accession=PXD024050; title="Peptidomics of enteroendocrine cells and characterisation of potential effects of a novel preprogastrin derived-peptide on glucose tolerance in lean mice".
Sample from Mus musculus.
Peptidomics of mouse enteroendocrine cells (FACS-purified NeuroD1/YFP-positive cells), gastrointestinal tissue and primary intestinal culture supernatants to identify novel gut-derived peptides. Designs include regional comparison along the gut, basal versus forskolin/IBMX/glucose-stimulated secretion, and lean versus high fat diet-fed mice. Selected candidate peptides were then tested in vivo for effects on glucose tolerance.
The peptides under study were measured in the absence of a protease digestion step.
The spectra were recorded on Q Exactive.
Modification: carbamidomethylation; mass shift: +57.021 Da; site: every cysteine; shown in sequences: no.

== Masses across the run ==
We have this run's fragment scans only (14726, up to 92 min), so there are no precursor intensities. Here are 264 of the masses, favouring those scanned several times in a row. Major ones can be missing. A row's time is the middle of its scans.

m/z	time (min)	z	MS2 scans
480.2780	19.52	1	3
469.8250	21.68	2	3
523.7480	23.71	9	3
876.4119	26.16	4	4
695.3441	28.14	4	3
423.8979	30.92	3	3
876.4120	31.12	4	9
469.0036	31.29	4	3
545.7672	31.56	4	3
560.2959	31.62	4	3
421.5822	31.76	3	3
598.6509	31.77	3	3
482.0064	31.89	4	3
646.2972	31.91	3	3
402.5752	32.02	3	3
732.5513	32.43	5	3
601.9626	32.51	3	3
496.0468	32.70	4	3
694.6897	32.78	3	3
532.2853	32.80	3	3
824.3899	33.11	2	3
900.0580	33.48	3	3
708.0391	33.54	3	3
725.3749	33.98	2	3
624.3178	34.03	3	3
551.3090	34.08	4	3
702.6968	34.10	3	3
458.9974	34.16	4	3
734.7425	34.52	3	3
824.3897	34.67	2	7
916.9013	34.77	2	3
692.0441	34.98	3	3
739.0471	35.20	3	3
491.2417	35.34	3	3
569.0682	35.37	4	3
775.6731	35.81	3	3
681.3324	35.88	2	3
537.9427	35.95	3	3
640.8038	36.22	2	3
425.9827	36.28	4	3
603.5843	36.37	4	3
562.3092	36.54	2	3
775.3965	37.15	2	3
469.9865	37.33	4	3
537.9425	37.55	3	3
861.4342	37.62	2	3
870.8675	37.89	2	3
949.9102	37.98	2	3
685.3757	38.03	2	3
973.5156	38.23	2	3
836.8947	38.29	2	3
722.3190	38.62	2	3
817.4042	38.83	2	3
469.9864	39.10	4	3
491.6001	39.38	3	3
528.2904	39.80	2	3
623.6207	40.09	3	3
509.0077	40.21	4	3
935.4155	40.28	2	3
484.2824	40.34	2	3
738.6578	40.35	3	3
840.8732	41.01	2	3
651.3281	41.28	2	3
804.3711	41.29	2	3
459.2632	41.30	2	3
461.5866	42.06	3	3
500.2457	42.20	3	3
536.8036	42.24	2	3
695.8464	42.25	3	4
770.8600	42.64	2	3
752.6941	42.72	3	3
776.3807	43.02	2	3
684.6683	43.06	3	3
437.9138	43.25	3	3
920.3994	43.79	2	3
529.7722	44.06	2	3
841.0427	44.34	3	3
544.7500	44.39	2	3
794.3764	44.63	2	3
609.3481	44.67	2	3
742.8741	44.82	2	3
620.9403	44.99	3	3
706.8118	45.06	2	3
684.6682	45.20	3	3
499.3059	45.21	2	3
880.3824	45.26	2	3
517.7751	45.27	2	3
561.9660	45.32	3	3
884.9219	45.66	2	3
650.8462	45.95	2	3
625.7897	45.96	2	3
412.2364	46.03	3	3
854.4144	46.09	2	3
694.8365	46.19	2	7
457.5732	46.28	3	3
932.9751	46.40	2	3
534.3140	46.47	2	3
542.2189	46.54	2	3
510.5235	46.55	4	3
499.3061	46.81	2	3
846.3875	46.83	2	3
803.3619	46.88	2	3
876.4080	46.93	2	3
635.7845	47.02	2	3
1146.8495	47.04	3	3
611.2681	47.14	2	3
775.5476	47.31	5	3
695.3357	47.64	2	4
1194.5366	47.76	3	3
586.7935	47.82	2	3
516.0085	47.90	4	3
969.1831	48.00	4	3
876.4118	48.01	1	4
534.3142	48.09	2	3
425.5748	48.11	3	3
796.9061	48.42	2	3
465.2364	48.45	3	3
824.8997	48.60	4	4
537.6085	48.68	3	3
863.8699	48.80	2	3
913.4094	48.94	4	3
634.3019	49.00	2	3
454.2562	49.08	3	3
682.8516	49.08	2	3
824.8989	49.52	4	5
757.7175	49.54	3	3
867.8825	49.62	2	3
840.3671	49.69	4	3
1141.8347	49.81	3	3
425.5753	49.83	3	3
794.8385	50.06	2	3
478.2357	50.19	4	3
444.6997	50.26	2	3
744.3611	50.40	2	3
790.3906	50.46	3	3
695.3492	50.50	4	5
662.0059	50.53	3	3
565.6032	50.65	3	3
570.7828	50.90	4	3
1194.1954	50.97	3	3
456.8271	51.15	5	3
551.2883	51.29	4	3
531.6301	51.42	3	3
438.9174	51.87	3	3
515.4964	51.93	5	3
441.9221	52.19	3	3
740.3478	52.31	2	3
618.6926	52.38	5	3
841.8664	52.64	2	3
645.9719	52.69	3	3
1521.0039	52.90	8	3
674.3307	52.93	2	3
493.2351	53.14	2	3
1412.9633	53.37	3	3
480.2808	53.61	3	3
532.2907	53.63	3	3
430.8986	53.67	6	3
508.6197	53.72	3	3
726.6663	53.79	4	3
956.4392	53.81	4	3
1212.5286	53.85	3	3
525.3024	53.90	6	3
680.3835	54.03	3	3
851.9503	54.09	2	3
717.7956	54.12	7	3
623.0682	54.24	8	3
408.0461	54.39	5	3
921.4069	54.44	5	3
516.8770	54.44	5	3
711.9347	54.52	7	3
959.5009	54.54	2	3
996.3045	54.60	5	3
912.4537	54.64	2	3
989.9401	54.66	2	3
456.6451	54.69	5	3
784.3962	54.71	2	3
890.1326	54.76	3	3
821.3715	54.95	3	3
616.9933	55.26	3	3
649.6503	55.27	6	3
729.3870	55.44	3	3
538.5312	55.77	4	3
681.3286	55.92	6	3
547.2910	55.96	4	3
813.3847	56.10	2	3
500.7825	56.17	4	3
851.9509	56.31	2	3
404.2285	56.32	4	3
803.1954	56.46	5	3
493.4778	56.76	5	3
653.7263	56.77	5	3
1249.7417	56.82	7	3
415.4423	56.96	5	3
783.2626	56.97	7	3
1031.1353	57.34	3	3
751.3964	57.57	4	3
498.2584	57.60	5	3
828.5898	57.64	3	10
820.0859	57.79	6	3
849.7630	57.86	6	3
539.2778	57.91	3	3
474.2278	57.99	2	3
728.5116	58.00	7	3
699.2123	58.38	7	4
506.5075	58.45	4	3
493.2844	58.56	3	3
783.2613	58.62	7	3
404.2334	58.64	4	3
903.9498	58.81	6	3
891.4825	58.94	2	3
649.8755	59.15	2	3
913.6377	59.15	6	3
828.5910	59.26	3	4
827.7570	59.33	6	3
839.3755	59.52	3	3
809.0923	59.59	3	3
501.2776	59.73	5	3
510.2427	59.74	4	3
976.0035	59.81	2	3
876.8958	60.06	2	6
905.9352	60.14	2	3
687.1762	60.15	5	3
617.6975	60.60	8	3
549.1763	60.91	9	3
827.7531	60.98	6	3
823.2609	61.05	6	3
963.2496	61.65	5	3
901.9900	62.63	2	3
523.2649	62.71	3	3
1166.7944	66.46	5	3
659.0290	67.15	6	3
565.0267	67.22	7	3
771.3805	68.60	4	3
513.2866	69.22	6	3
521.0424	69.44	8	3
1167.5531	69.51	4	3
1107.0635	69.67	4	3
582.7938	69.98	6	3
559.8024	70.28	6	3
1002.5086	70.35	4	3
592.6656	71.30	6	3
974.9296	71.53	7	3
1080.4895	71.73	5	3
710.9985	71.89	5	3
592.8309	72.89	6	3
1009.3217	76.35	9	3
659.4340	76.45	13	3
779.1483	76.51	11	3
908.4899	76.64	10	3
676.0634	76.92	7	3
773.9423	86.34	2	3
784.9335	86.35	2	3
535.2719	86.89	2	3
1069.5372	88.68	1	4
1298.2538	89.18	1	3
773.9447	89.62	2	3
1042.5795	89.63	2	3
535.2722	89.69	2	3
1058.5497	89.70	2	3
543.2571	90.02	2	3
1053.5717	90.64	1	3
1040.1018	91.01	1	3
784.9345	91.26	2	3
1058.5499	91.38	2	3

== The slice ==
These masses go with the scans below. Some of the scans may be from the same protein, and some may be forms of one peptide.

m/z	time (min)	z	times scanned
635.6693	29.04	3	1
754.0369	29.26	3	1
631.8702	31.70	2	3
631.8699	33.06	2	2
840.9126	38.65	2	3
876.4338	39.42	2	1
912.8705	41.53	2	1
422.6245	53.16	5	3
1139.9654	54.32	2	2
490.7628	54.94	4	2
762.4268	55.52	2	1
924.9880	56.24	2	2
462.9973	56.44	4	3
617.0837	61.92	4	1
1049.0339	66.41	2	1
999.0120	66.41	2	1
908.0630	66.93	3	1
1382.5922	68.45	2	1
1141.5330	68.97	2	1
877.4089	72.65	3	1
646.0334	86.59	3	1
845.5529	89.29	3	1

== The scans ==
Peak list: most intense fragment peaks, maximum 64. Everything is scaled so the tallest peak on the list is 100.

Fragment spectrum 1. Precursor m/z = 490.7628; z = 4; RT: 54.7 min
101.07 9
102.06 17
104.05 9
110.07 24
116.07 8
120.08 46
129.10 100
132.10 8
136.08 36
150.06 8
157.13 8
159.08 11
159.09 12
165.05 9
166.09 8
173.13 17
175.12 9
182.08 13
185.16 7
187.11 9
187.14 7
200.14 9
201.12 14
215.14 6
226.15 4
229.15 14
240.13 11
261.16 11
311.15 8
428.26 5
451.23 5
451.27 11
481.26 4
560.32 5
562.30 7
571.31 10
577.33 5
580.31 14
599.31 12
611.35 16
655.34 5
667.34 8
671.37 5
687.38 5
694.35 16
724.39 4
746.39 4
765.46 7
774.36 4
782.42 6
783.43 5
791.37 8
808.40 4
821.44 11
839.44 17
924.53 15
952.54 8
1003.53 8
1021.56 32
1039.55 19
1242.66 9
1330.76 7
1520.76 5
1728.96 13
Assignment: ASVKGHTTGLSLNNERLY [99%]
From: Microsomal triglyceride transfer protein large subunit (Mttp, O08601)
Marked peaks: 102.06 imm(E), 110.07 imm(H), 136.08 imm(Y), 159.08 b2, 182.08 y1, 240.13 b3-H2O, 451.27 y3, 562.30 b6-H2O, 580.31 b6, 694.35 y5, 746.39 b15-H2O++, 782.42 b8, 791.37 y6-NH3, 808.40 y6, 821.44 b9-H2O, 839.44 b9, 924.53 a10, 952.54 b10, 1021.56 b11-H2O, 1039.55 b11

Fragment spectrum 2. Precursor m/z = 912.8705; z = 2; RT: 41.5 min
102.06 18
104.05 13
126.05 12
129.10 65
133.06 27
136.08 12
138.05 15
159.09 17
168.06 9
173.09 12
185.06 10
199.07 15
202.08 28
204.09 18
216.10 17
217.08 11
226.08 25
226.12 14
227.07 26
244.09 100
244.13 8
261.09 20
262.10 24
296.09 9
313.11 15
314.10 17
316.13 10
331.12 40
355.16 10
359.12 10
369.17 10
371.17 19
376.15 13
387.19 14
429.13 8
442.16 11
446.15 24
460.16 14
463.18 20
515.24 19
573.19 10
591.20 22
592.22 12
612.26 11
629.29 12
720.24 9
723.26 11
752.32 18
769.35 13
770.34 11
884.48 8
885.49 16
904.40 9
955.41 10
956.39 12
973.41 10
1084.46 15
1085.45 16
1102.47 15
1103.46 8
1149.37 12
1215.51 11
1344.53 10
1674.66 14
Assignment: [Acetyl]-TKDQNGTWEMESNEN [95%]
From: Retinol-binding protein 2 (Rbp2, Q08652)
Marked peaks: 102.06 imm(E), 104.05 imm(M), 133.06 y1, 159.09 imm(W), 199.07 internal ES-H2O, 202.08 internal SN, 217.08 internal ES, 244.09 y2-H2O, 244.13 internal KD, 261.09 internal EM, 262.10 y2, 313.11 internal ESN-H2O, 316.13 internal WE, 331.12 internal ESN, 359.12 y3-NH3, 369.17 b3-H2O, 376.15 y3, 387.19 b3, 446.15 y4-NH3, 463.18 y4, 515.24 b4, 592.22 y5, 612.26 b5-NH3, 629.29 b5, 723.26 y6, 769.35 b7-H2O, 770.34 b7-NH3, 955.41 b8-H2O, 956.39 b8-NH3, 1084.46 b9-H2O, 1085.45 b9-NH3, 1102.47 b9, 1215.51 b10-H2O, 1344.53 b11-H2O, 1674.66 b14-H2O

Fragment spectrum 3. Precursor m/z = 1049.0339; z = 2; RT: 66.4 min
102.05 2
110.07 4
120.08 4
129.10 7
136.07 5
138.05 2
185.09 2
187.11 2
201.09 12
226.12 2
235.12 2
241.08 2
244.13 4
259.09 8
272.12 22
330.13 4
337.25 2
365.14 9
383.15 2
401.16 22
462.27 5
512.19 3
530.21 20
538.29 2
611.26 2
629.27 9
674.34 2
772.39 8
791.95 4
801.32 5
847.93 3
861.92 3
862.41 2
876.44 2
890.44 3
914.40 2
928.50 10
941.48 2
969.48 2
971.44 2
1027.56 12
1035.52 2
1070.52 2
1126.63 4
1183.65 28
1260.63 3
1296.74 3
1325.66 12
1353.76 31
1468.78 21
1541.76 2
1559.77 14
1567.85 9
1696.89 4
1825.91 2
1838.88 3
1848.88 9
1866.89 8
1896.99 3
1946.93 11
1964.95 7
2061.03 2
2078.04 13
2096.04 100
Assignment: [Acetyl]-SAAEEVDGLGVVRPHYGSVL [99%]
From: Ras GTPase-activating-like protein IQGAP1 (Iqgap1, Q9JKF1)
Marked peaks: 102.05 a1, 110.07 imm(H), 136.07 imm(Y), 187.11 internal SV, 201.09 b2, 235.12 internal PH, 241.08 internal EE-H2O, 244.13 a3, 259.09 internal EE, 272.12 b3, 330.13 internal AEE, 383.15 b4-H2O, 401.16 b4, 512.19 b5-H2O, 530.21 b5, 538.29 y5, 611.26 b6-H2O, 629.27 b6, 772.39 y7, 801.32 b8, 861.92 b16++, 890.44 b17++, 914.40 b9, 928.50 y8, 971.44 b10, 1027.56 y9, 1126.63 y10, 1183.65 y11, 1296.74 y12, 1325.66 b13, 1353.76 y13, 1468.78 y14, 1541.76 b15-H2O, 1559.77 b15, 1567.85 y15, 1696.89 y16, 1838.88 a18, 1848.88 b18-H2O, 1866.89 b18, 1896.99 y18

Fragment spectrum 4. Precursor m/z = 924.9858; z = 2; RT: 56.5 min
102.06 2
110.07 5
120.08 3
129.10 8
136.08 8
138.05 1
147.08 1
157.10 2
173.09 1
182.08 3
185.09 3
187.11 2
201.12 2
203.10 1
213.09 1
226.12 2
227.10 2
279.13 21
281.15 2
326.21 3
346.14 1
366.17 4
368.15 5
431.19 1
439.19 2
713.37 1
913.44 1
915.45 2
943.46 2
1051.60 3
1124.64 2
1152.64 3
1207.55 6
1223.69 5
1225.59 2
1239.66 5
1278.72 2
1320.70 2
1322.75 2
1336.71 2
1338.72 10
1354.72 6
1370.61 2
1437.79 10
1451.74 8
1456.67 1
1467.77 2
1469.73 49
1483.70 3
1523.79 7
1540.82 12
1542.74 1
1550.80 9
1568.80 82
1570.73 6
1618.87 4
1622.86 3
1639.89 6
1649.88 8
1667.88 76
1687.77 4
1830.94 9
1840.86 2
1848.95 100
Assignment: TEHAKRKTVTAMDVVY [99%]
From: Histone H4 (H4c1, P62806)
Marked peaks: 102.06 imm(E), 110.07 imm(H), 136.08 imm(Y), 173.09 internal TA, 182.08 y1, 201.12 internal TV, 203.10 a2, 213.09 b2-H2O, 281.15 y2, 346.14 internal MDV, 368.15 b3, 439.19 b4, 1051.60 b9, 1152.64 b10, 1223.69 b11, 1336.71 b12-H2O, 1354.72 b12, 1451.74 b13-H2O, 1469.73 b13, 1540.82 a14, 1550.80 b14-H2O, 1568.80 b14, 1618.87 y14, 1639.89 a15, 1649.88 b15-H2O, 1667.88 b15, 1848.95 prec

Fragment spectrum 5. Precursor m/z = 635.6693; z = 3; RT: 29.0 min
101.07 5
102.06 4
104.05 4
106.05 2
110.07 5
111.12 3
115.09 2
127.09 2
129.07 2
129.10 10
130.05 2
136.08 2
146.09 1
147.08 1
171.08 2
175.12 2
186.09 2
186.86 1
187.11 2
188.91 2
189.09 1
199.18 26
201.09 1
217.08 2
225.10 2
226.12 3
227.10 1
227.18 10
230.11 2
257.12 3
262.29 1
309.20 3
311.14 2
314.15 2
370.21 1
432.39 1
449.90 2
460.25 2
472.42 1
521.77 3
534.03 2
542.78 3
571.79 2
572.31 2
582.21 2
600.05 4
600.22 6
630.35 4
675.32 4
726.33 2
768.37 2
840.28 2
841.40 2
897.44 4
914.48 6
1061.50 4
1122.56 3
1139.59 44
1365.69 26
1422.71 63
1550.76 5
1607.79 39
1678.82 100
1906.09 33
Assignment: LIAGQGPEPQPSNRPTSR [99%]
From: Crystallin beta-gamma domain containing 2 (Crybg2, A0A2I3BQG2)
Marked peaks: 101.07 imm(Q), 102.06 imm(E), 129.07 internal AG, 171.08 internal TS-H2O, 175.12 y1, 186.09 internal GQ, 189.09 internal TS, 199.18 a2, 226.12 internal PQ, 227.10 internal PE, 227.18 b2, 257.12 internal AGQ, 314.15 internal AGQG, 370.21 internal IAGQ, 460.25 y4, 521.77 y9++, 897.44 y8-NH3, 914.48 y8, 1122.56 y10-NH3, 1139.59 y10, 1365.69 y12, 1422.71 y13, 1550.76 y14, 1607.79 y15, 1678.82 y16

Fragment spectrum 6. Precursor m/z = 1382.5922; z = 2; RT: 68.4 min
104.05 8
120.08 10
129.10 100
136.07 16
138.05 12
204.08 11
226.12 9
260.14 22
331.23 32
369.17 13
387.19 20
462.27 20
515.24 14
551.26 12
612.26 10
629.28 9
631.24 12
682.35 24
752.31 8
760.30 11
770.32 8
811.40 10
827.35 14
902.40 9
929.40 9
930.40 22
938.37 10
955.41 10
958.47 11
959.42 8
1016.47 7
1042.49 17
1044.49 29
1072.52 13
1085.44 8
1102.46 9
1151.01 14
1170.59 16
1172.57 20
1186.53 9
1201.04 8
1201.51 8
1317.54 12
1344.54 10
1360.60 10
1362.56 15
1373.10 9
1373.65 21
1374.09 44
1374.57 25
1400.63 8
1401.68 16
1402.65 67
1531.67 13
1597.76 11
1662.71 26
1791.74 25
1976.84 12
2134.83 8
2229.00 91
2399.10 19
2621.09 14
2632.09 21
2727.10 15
Compared with scan 2, the neutral mass is about 939.44 Da heavier. The peaks in common include scan 2's b3, b4, b5 and b9. Shifted by that mass: scan 2's y1 to 1072.52 (y9 here), y4 to 1402.65 (y12 here), y5 to 1531.67 (y13 here), y6 to 1662.71 (y14 here).
Assignment: [Acetyl]-TKDQNGTWEMESNENFEGYMKAL [98%]
From: Retinol-binding protein 2 (Rbp2, Q08652)
Marked peaks: 104.05 imm(M), 120.08 imm(F), 136.07 imm(Y), 331.23 y3, 369.17 b3-H2O, 387.19 b3, 462.27 y4, 515.24 b4, 612.26 b5-NH3, 629.28 b5, 682.35 y6, 770.32 b7-NH3, 811.40 y7, 955.41 b8-H2O, 958.47 y8, 1072.52 y9, 1085.44 b9-NH3, 1102.46 b9, 1344.54 b11-H2O, 1362.56 b11, 1374.09 prec-NH3++, 1402.65 y12, 1531.67 y13, 1662.71 y14, 1791.74 y15, 2621.09 y22

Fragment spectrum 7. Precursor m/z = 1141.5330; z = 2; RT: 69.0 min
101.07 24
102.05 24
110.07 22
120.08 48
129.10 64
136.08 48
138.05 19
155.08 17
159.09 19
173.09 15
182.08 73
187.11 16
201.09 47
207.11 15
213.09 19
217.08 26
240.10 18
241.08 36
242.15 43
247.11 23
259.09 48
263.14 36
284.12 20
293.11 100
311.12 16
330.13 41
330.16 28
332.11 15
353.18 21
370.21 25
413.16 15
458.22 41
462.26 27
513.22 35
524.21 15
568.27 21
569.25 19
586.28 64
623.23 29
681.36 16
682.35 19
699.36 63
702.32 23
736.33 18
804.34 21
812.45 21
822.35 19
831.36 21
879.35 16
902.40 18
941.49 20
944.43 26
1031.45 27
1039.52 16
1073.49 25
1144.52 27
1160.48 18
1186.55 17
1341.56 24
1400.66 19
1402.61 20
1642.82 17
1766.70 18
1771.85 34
Assignment: TDLQQILESEKDLEEAEEY [99%]
From: Tubulin-specific chaperone A (Tbca, P48428)
Marked peaks: 101.07 imm(Q), 102.05 imm(E), 136.08 imm(Y), 182.08 y1, 217.08 b2, 293.11 y2-H2O, 311.12 y2, 330.13 internal EEA, 330.16 b3, 370.21 internal LQQ, 458.22 b4, 568.27 b5-H2O, 569.25 b5-NH3, 586.28 b5, 681.36 b6-H2O, 699.36 b6, 812.45 b7, 941.49 b8, 1341.56 y11, 1771.85 b15

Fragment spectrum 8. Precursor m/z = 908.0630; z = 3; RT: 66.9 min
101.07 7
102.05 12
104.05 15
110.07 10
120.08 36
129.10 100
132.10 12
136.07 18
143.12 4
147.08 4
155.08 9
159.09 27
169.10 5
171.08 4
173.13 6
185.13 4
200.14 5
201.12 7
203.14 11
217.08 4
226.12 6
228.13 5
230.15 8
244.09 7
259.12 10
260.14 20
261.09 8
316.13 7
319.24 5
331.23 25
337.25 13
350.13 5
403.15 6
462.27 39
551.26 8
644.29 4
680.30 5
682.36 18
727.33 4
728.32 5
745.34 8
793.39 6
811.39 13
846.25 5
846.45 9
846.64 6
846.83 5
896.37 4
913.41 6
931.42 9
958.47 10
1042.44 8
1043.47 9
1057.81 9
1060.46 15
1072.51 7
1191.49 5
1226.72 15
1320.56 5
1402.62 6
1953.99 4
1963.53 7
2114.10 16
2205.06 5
Against scan 6, this peptide measures about 42.00 Da lighter. Shared peaks include scan 6's y3, y4, y6, y7, y8, y9 and y12. Moved by the same mass: that scan's b9 to 1060.46, b11 to 1320.56.
Assignment: TKDQNGTWEMESNENFEGYMKAL [99%]
From: Retinol-binding protein 2 (Rbp2, Q08652)
Marked peaks: 101.07 imm(Q), 102.05 imm(E), 104.05 imm(M), 120.08 imm(F), 132.10 y1, 136.07 imm(Y), 159.09 imm(W), 185.13 y2-H2O, 200.14 internal KA, 203.14 y2, 217.08 internal ES, 230.15 b2, 244.09 internal DQ, 260.14 internal MK, 261.09 internal EM, 316.13 internal WE, 331.23 y3, 350.13 internal EGY, 462.27 y4, 644.29 b6, 682.36 y6, 727.33 b7-H2O, 728.32 b7-NH3, 745.34 b7, 793.39 y7-H2O, 811.39 y7, 896.37 y15++, 913.41 b8-H2O, 931.42 b8, 958.47 y8, 1042.44 b9-H2O, 1060.46 b9, 1072.51 y9, 1191.49 b10, 1320.56 b11, 1402.62 y12

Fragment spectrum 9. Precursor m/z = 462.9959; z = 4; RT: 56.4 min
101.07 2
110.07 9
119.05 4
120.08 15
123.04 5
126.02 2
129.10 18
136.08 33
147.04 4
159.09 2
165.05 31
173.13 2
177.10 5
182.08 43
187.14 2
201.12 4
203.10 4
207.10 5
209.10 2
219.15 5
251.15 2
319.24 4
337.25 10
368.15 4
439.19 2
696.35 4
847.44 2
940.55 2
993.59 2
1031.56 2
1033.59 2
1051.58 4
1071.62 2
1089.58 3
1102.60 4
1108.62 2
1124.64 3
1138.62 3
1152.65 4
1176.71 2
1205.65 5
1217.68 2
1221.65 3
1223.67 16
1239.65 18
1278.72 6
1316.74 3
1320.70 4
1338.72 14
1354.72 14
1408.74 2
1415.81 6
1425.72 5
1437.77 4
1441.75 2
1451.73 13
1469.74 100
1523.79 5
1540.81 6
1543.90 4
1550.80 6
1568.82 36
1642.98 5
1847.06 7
Same neutral mass as scan 4, at another charge and at about the same time. Shared peaks include that scan's b4, b9, b10, b11, b12, b13, b14 and y1.
Assignment: TEHAKRKTVTAMDVVY [99%]
From: Histone H4 (H4c1, P62806)
Marked peaks: 110.07 imm(H), 136.08 imm(Y), 173.13 internal TV-CO, 182.08 y1, 201.12 internal TV, 203.10 a2, 209.10 internal HA, 368.15 b3, 439.19 b4, 1033.59 b9-H2O, 1051.58 b9, 1152.65 b10, 1205.65 b11-H2O, 1223.67 b11, 1354.72 b12, 1441.75 a13, 1451.73 b13-H2O, 1469.74 b13, 1540.81 a14, 1550.80 b14-H2O, 1568.82 b14

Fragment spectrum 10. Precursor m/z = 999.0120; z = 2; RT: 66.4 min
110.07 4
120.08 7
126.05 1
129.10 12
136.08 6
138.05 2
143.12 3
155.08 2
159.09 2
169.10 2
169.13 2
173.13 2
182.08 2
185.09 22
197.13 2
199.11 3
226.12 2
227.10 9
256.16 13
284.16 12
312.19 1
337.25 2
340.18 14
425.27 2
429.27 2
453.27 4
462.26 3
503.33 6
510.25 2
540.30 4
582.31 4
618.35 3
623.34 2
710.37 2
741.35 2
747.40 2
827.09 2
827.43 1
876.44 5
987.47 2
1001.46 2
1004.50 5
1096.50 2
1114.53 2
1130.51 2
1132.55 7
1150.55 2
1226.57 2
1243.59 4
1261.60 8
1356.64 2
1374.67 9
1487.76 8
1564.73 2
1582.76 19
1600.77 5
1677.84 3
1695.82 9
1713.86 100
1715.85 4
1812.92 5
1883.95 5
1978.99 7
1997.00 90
Assignment: [Acetyl]-AAVPELLEQQEEDRSKL [99%]
From: Sorting nexin-5 (Snx5, Q9D8U8)
Marked peaks: 169.13 internal VP-CO, 185.09 b2, 197.13 internal VP, 199.11 internal PE-CO, 227.10 internal PE, 256.16 a3, 284.16 b3, 340.18 internal PEL, 453.27 internal PELL, 503.33 y4, 510.25 b5, 582.31 internal PELLE, 618.35 y5, 623.34 b6, 710.37 internal PELLEQ, 747.40 y6, 876.44 y7, 987.47 y8-NH3, 1004.50 y8, 1114.53 y9-H2O, 1132.55 y9, 1243.59 y10-H2O, 1261.60 y10, 1374.67 y11, 1487.76 y12, 1713.86 y14, 1812.92 y15, 1883.95 y16, 1997.00 prec

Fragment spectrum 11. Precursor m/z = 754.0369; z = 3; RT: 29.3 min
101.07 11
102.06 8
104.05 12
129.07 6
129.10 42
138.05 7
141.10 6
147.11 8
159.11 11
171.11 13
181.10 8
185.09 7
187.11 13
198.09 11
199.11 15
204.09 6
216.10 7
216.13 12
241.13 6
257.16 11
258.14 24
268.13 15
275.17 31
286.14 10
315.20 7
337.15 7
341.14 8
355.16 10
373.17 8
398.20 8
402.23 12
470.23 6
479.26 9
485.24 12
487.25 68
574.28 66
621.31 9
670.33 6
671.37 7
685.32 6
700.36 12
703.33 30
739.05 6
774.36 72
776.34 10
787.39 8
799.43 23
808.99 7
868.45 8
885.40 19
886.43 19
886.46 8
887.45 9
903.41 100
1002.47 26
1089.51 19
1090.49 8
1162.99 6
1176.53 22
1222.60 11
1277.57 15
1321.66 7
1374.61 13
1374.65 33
Assignment: VSKSPTAQSPTSSVEAESPDQK [99%]
From: GRAM domain-containing protein 2B (Gramd2b, Q6PEM6)
Marked peaks: 101.07 imm(Q), 102.06 imm(E), 129.10 y1-H2O, 147.11 y1, 159.11 a2, 171.11 internal PT-CO, 181.10 internal PT-H2O, 185.09 internal SP, 187.11 b2, 198.09 internal QS-H2O, 199.11 internal PT, 216.10 internal QS, 216.13 internal SK, 257.16 y2-H2O, 258.14 y2-NH3, 268.13 internal SPT-H2O, 275.17 y2, 286.14 internal SPT, 315.20 b3, 341.14 internal PDQ, 373.17 y3-NH3, 398.20 internal PTAQ, 402.23 b4, 470.23 y4-NH3, 485.24 internal PTAQS, 487.25 y4, 574.28 y5, 621.31 b13-NH3++, 671.37 b7, 685.32 y6-H2O, 703.33 y6, 774.36 y7, 799.43 b8, 868.45 b9-H2O, 885.40 y8-H2O, 886.46 b9, 903.41 y8, 1002.47 y9, 1089.51 y10, 1176.53 y11, 1374.65 y13

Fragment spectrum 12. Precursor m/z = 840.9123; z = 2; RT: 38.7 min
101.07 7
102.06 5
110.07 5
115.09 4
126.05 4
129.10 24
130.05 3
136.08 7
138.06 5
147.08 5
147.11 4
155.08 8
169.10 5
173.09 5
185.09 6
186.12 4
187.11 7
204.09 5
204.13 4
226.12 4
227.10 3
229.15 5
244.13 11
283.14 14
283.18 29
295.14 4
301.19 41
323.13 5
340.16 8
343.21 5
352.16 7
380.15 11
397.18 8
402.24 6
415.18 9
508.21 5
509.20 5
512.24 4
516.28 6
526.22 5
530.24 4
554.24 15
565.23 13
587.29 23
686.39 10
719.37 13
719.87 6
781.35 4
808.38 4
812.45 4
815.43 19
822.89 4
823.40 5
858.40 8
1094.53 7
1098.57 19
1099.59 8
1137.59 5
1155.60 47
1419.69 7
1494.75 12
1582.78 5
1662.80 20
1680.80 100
Assignment: EGGPGQGPSVEGLNTPGK [99%]
From: ADP-ribosylation factor GTPase-activating protein 3 (Arfgap3, Q9D8S3)
Marked peaks: 101.07 imm(Q), 102.06 a1, 129.10 y1-H2O, 147.11 y1, 186.12 y2-H2O, 187.11 y2-NH3, 204.13 y2, 283.14 internal PGQ, 283.18 y3-H2O, 301.19 y3, 323.13 b4-H2O, 340.16 internal GPGQ, 380.15 b5-H2O, 402.24 y4, 508.21 b6-H2O, 509.20 b6-NH3, 516.28 y5, 526.22 b6, 565.23 b7-H2O, 686.39 y7, 719.37 y15++, 815.43 y8, 1098.57 y11, 1137.59 y12-H2O, 1155.60 y12, 1494.75 y16

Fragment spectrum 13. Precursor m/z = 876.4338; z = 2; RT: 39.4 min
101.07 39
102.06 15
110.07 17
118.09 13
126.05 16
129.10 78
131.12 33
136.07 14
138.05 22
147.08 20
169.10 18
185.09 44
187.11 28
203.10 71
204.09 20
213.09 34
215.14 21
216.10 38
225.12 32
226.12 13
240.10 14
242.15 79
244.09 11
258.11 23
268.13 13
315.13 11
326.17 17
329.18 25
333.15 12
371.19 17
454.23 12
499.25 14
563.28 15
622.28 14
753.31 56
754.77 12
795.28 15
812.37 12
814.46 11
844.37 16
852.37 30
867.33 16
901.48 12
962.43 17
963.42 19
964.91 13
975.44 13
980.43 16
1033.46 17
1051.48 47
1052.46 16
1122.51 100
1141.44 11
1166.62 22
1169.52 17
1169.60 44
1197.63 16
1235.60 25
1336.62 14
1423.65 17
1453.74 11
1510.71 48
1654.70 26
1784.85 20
Assignment: LQSSTIAAQVHDGPQEA [99%]
From: Polymeric immunoglobulin receptor (Pigr, O70570)
Marked peaks: 101.07 imm(Q), 102.06 imm(E), 110.07 imm(H), 225.12 b2-NH3, 242.15 b2, 329.18 b3, 499.25 b5-H2O, 753.31 y7, 962.43 y9-H2O, 963.42 y9-NH3, 1051.48 y10, 1122.51 y11, 1235.60 y12, 1510.71 y15

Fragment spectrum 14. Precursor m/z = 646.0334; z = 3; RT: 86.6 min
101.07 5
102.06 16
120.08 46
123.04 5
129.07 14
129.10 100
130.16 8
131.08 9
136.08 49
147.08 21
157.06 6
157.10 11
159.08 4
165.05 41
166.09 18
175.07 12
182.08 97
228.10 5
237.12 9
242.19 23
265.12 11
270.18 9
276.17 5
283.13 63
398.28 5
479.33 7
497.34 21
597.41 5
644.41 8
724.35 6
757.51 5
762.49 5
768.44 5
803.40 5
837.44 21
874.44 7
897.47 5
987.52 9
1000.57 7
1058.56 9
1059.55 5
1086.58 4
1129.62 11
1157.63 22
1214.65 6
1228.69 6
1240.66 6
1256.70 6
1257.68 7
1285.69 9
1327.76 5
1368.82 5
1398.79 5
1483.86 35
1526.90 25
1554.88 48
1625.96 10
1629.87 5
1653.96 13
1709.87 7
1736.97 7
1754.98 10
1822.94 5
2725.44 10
Assignment: GVLKVFLENVIRDAVTY [99%]
From: Histone H4 (H4c1, P62806)
Marked peaks: 102.06 imm(E), 120.08 imm(F), 129.10 a2, 136.08 imm(Y), 157.10 b2, 182.08 y1, 242.19 a3, 265.12 y2-H2O, 270.18 b3, 283.13 y2, 398.28 b4, 479.33 b5-H2O, 497.34 b5, 644.41 b6, 724.35 y6, 757.51 b7, 837.44 y7, 1000.57 b9, 1368.82 b12, 1483.86 b13, 1526.90 a14, 1554.88 b14, 1625.96 a15, 1653.96 b15, 1754.98 b16

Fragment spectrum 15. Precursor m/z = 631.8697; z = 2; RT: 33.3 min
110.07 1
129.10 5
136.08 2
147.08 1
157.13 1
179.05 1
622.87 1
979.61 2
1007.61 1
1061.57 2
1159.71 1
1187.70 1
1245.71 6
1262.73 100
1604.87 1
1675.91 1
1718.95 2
Assignment: ALKRQGRTLYG [60%]
From: Histone H4 (H4c1, P62806), if the peptide is right
Marked peaks: 136.08 imm(Y), 157.13 a2, 622.87 prec-H2O++, 1007.61 b9-NH3, 1061.57 y9-NH3, 1159.71 a10, 1187.70 b10, 1262.73 prec

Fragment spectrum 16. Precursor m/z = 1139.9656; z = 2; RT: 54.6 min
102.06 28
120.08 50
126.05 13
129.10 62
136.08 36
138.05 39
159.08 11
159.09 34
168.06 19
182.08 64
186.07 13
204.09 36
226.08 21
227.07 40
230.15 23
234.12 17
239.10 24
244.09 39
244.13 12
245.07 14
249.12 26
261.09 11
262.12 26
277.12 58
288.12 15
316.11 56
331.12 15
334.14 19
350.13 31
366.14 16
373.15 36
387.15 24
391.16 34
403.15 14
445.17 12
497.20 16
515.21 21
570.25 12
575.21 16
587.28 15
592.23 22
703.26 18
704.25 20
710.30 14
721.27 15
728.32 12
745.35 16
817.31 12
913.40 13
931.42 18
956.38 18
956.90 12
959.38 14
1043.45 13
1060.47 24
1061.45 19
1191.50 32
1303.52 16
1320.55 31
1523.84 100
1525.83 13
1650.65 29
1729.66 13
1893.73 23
Against scan 8, the neutral mass is about 443.25 Da lighter. Recurring here: that scan's b2, b7, b8, b9, b10 and b11. Moved by the same mass: that scan's y6 to 239.10 (y2 here), y8 to 515.21 (y4 here), y12 to 959.38 (y8 here).
Assignment: TKDQNGTWEMESNENFEGY [99%]
From: Retinol-binding protein 2 (Rbp2, Q08652)
Marked peaks: 102.06 imm(E), 120.08 imm(F), 136.08 imm(Y), 159.09 imm(W), 182.08 y1, 230.15 b2, 239.10 y2, 331.12 internal ESN, 334.14 internal FEG, 350.13 y3-H2O, 373.15 internal ENF-H2O, 391.16 internal ENF, 445.17 internal SNEN, 497.20 y4-H2O, 515.21 y4, 570.25 b5-NH3, 587.28 b5, 728.32 b7-NH3, 745.35 b7, 817.31 b14-NH3++, 931.42 b8, 956.38 b16++, 959.38 y8, 1043.45 b9-NH3, 1060.47 b9, 1191.50 b10, 1303.52 b11-NH3, 1320.55 b11, 1650.65 b14

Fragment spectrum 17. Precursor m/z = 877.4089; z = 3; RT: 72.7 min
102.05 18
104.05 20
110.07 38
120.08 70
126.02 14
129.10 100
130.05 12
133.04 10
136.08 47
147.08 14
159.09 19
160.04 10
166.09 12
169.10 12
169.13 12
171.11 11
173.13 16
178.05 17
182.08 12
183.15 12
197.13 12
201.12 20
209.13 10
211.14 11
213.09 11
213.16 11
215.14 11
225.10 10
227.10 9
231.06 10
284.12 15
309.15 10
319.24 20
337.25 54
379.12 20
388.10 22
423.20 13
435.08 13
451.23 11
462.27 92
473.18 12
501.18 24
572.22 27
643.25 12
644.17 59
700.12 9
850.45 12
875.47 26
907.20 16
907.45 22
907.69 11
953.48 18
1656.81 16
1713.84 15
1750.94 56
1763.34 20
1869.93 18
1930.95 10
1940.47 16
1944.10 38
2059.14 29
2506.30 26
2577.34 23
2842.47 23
Assignment: none found

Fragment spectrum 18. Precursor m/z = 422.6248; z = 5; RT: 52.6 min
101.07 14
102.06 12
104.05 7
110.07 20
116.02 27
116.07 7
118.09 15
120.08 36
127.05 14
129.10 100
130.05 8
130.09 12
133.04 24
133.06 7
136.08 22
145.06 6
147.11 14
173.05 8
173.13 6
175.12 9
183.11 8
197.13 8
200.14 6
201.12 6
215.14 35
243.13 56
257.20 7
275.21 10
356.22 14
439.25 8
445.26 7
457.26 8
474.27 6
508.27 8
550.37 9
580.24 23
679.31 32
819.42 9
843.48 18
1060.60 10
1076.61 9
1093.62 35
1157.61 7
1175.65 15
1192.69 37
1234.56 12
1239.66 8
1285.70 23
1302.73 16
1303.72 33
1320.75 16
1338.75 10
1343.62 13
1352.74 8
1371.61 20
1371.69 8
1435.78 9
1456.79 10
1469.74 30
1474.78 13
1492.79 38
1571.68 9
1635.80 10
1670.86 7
Assignment: LELTCGDQVCRQVFKKK [99%]
From: Retinol-binding protein 2 (Rbp2, Q08652)
Marked peaks: 101.07 imm(Q), 102.06 imm(E), 120.08 imm(F), 129.10 y1-H2O, 130.09 y1-NH3, 133.04 imm(C(cam)), 147.11 y1, 215.14 a2, 243.13 b2, 257.20 y2-H2O, 275.21 y2, 356.22 b3, 439.25 b4-H2O, 457.26 b4, 550.37 y4, 1093.62 y8, 1192.69 y9, 1303.72 y10-NH3, 1320.75 y10, 1435.78 y11, 1474.78 y12-H2O, 1492.79 y12, 1635.80 y13-NH3

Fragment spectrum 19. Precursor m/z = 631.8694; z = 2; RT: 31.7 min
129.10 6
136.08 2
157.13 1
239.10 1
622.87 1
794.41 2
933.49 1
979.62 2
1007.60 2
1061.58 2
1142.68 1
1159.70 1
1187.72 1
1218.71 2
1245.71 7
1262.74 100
Assignment: ALKRQGRTLYG [90%]
From: Histone H4 (H4c1, P62806)
Marked peaks: 136.08 imm(Y), 157.13 a2, 239.10 y2, 622.87 prec-H2O++, 794.41 y7, 933.49 y8-NH3, 1007.60 b9-NH3, 1061.58 y9-NH3, 1159.70 a10, 1187.72 b10, 1262.74 prec

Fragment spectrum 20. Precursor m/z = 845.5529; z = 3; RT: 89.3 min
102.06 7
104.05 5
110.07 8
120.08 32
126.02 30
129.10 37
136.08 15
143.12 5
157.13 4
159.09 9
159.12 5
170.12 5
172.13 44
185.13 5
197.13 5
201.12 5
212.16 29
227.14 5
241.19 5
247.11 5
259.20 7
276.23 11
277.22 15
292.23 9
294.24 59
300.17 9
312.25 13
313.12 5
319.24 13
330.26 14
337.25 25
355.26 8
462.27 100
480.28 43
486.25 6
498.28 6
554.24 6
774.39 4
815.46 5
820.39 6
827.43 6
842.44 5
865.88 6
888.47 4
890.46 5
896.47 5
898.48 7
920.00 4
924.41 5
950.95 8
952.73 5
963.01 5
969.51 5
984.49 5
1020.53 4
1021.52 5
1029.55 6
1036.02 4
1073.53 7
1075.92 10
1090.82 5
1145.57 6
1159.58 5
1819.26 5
Assignment: not identified

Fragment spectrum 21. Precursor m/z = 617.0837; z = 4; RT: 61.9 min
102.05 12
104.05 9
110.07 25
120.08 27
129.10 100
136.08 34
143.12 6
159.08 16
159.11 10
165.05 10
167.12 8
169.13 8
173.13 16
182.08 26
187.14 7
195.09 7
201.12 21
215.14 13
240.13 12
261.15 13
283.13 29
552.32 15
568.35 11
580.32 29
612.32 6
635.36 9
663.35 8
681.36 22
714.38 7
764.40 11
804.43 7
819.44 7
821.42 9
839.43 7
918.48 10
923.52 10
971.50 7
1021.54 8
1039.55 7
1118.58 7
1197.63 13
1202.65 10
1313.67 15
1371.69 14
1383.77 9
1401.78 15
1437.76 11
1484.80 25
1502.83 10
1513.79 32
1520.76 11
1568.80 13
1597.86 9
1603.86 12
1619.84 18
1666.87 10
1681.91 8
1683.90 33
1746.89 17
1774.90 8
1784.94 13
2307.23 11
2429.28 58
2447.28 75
Relative to scan 1, this peptide measures about 505.28 Da heavier. The peaks in common include that scan's b2, b6, b9, b11 and y1. Shifted by that mass: that scan's y6 to 1313.67 (y10 here).
Assignment: ASVKGHTTGLSLNNERLYKLTY [99%]
From: Microsomal triglyceride transfer protein large subunit (Mttp, O08601)
Marked peaks: 102.05 imm(E), 110.07 imm(H), 136.08 imm(Y), 159.08 b2, 182.08 y1, 240.13 b3-H2O, 283.13 y2, 552.32 a6, 580.32 b6, 663.35 b7-H2O, 681.36 b7, 764.40 b8-H2O, 821.42 b9-H2O, 839.43 b9, 971.50 b18++, 1021.54 b11-H2O, 1039.55 b11, 1197.63 y21++, 1313.67 y10, 1513.79 y12, 1666.87 y14-NH3, 1683.90 y14, 1784.94 y15, 2307.23 y20

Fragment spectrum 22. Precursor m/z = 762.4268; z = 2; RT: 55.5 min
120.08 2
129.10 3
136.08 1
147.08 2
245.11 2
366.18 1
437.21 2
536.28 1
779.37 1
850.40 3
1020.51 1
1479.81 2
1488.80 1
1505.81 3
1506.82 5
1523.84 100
Assignment: ALKRQGRTLYGFGG [60%]
From: Histone H4 (H4c1, P62806), if the peptide is right
Marked peaks: 120.08 imm(F), 136.08 imm(Y), 1523.84 prec

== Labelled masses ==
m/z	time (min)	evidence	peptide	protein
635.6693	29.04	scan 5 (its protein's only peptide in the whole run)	LIAGQGPEPQPSNRPTSR	Crybg2 (rests on one peptide)
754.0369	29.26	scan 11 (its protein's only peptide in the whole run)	VSKSPTAQSPTSSVEAESPDQK	Gramd2b (rests on one peptide)
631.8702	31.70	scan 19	ALKRQGRTLYG	H4c1
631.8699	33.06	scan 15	ALKRQGRTLYG (uncertain)	H4c1, if the peptide is right
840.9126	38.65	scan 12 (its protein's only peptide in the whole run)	EGGPGQGPSVEGLNTPGK	Arfgap3 (rests on one peptide)
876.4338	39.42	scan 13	LQSSTIAAQVHDGPQEA	Pigr
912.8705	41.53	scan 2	[Acetyl]-TKDQNGTWEMESNEN	Rbp2
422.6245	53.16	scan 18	LELTCGDQVCRQVFKKK	Rbp2
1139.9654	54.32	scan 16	TKDQNGTWEMESNENFEGY	Rbp2
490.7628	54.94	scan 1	ASVKGHTTGLSLNNERLY	Mttp
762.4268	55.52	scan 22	ALKRQGRTLYGFGG (uncertain)	H4c1, if the peptide is right
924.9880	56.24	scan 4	TEHAKRKTVTAMDVVY	H4c1
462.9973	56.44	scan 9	TEHAKRKTVTAMDVVY	H4c1
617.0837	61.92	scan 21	ASVKGHTTGLSLNNERLYKLTY	Mttp
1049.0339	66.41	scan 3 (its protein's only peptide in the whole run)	[Acetyl]-SAAEEVDGLGVVRPHYGSVL	Iqgap1 (rests on one peptide)
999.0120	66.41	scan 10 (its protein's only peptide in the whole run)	[Acetyl]-AAVPELLEQQEEDRSKL	Snx5 (rests on one peptide)
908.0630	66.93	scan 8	TKDQNGTWEMESNENFEGYMKAL	Rbp2
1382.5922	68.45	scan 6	[Acetyl]-TKDQNGTWEMESNENFEGYMKAL	Rbp2
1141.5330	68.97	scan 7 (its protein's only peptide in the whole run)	TDLQQILESEKDLEEAEEY	Tbca (rests on one peptide)
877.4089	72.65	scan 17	not assigned	-
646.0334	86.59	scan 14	GVLKVFLENVIRDAVTY	H4c1
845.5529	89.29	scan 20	not assigned	-

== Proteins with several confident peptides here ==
- Scans 1 and 21: 2 peptides of Microsomal triglyceride transfer protein large subunit (Mttp, O08601). These scans cover residues 17-38 of its 894 residues.
- Scans 2, 6, 8, 16 and 18: 4 peptides of Retinol-binding protein 2 (Rbp2, Q08652). These scans cover residues 2-24 and 118-134 of its 134 residues.
- Scans 4, 9, 14 and 19: 3 peptides of Histone H4 (H4c1, P62806). These scans cover residues 57-100 of its 103 residues. Scans 15 and 22 may belong here too.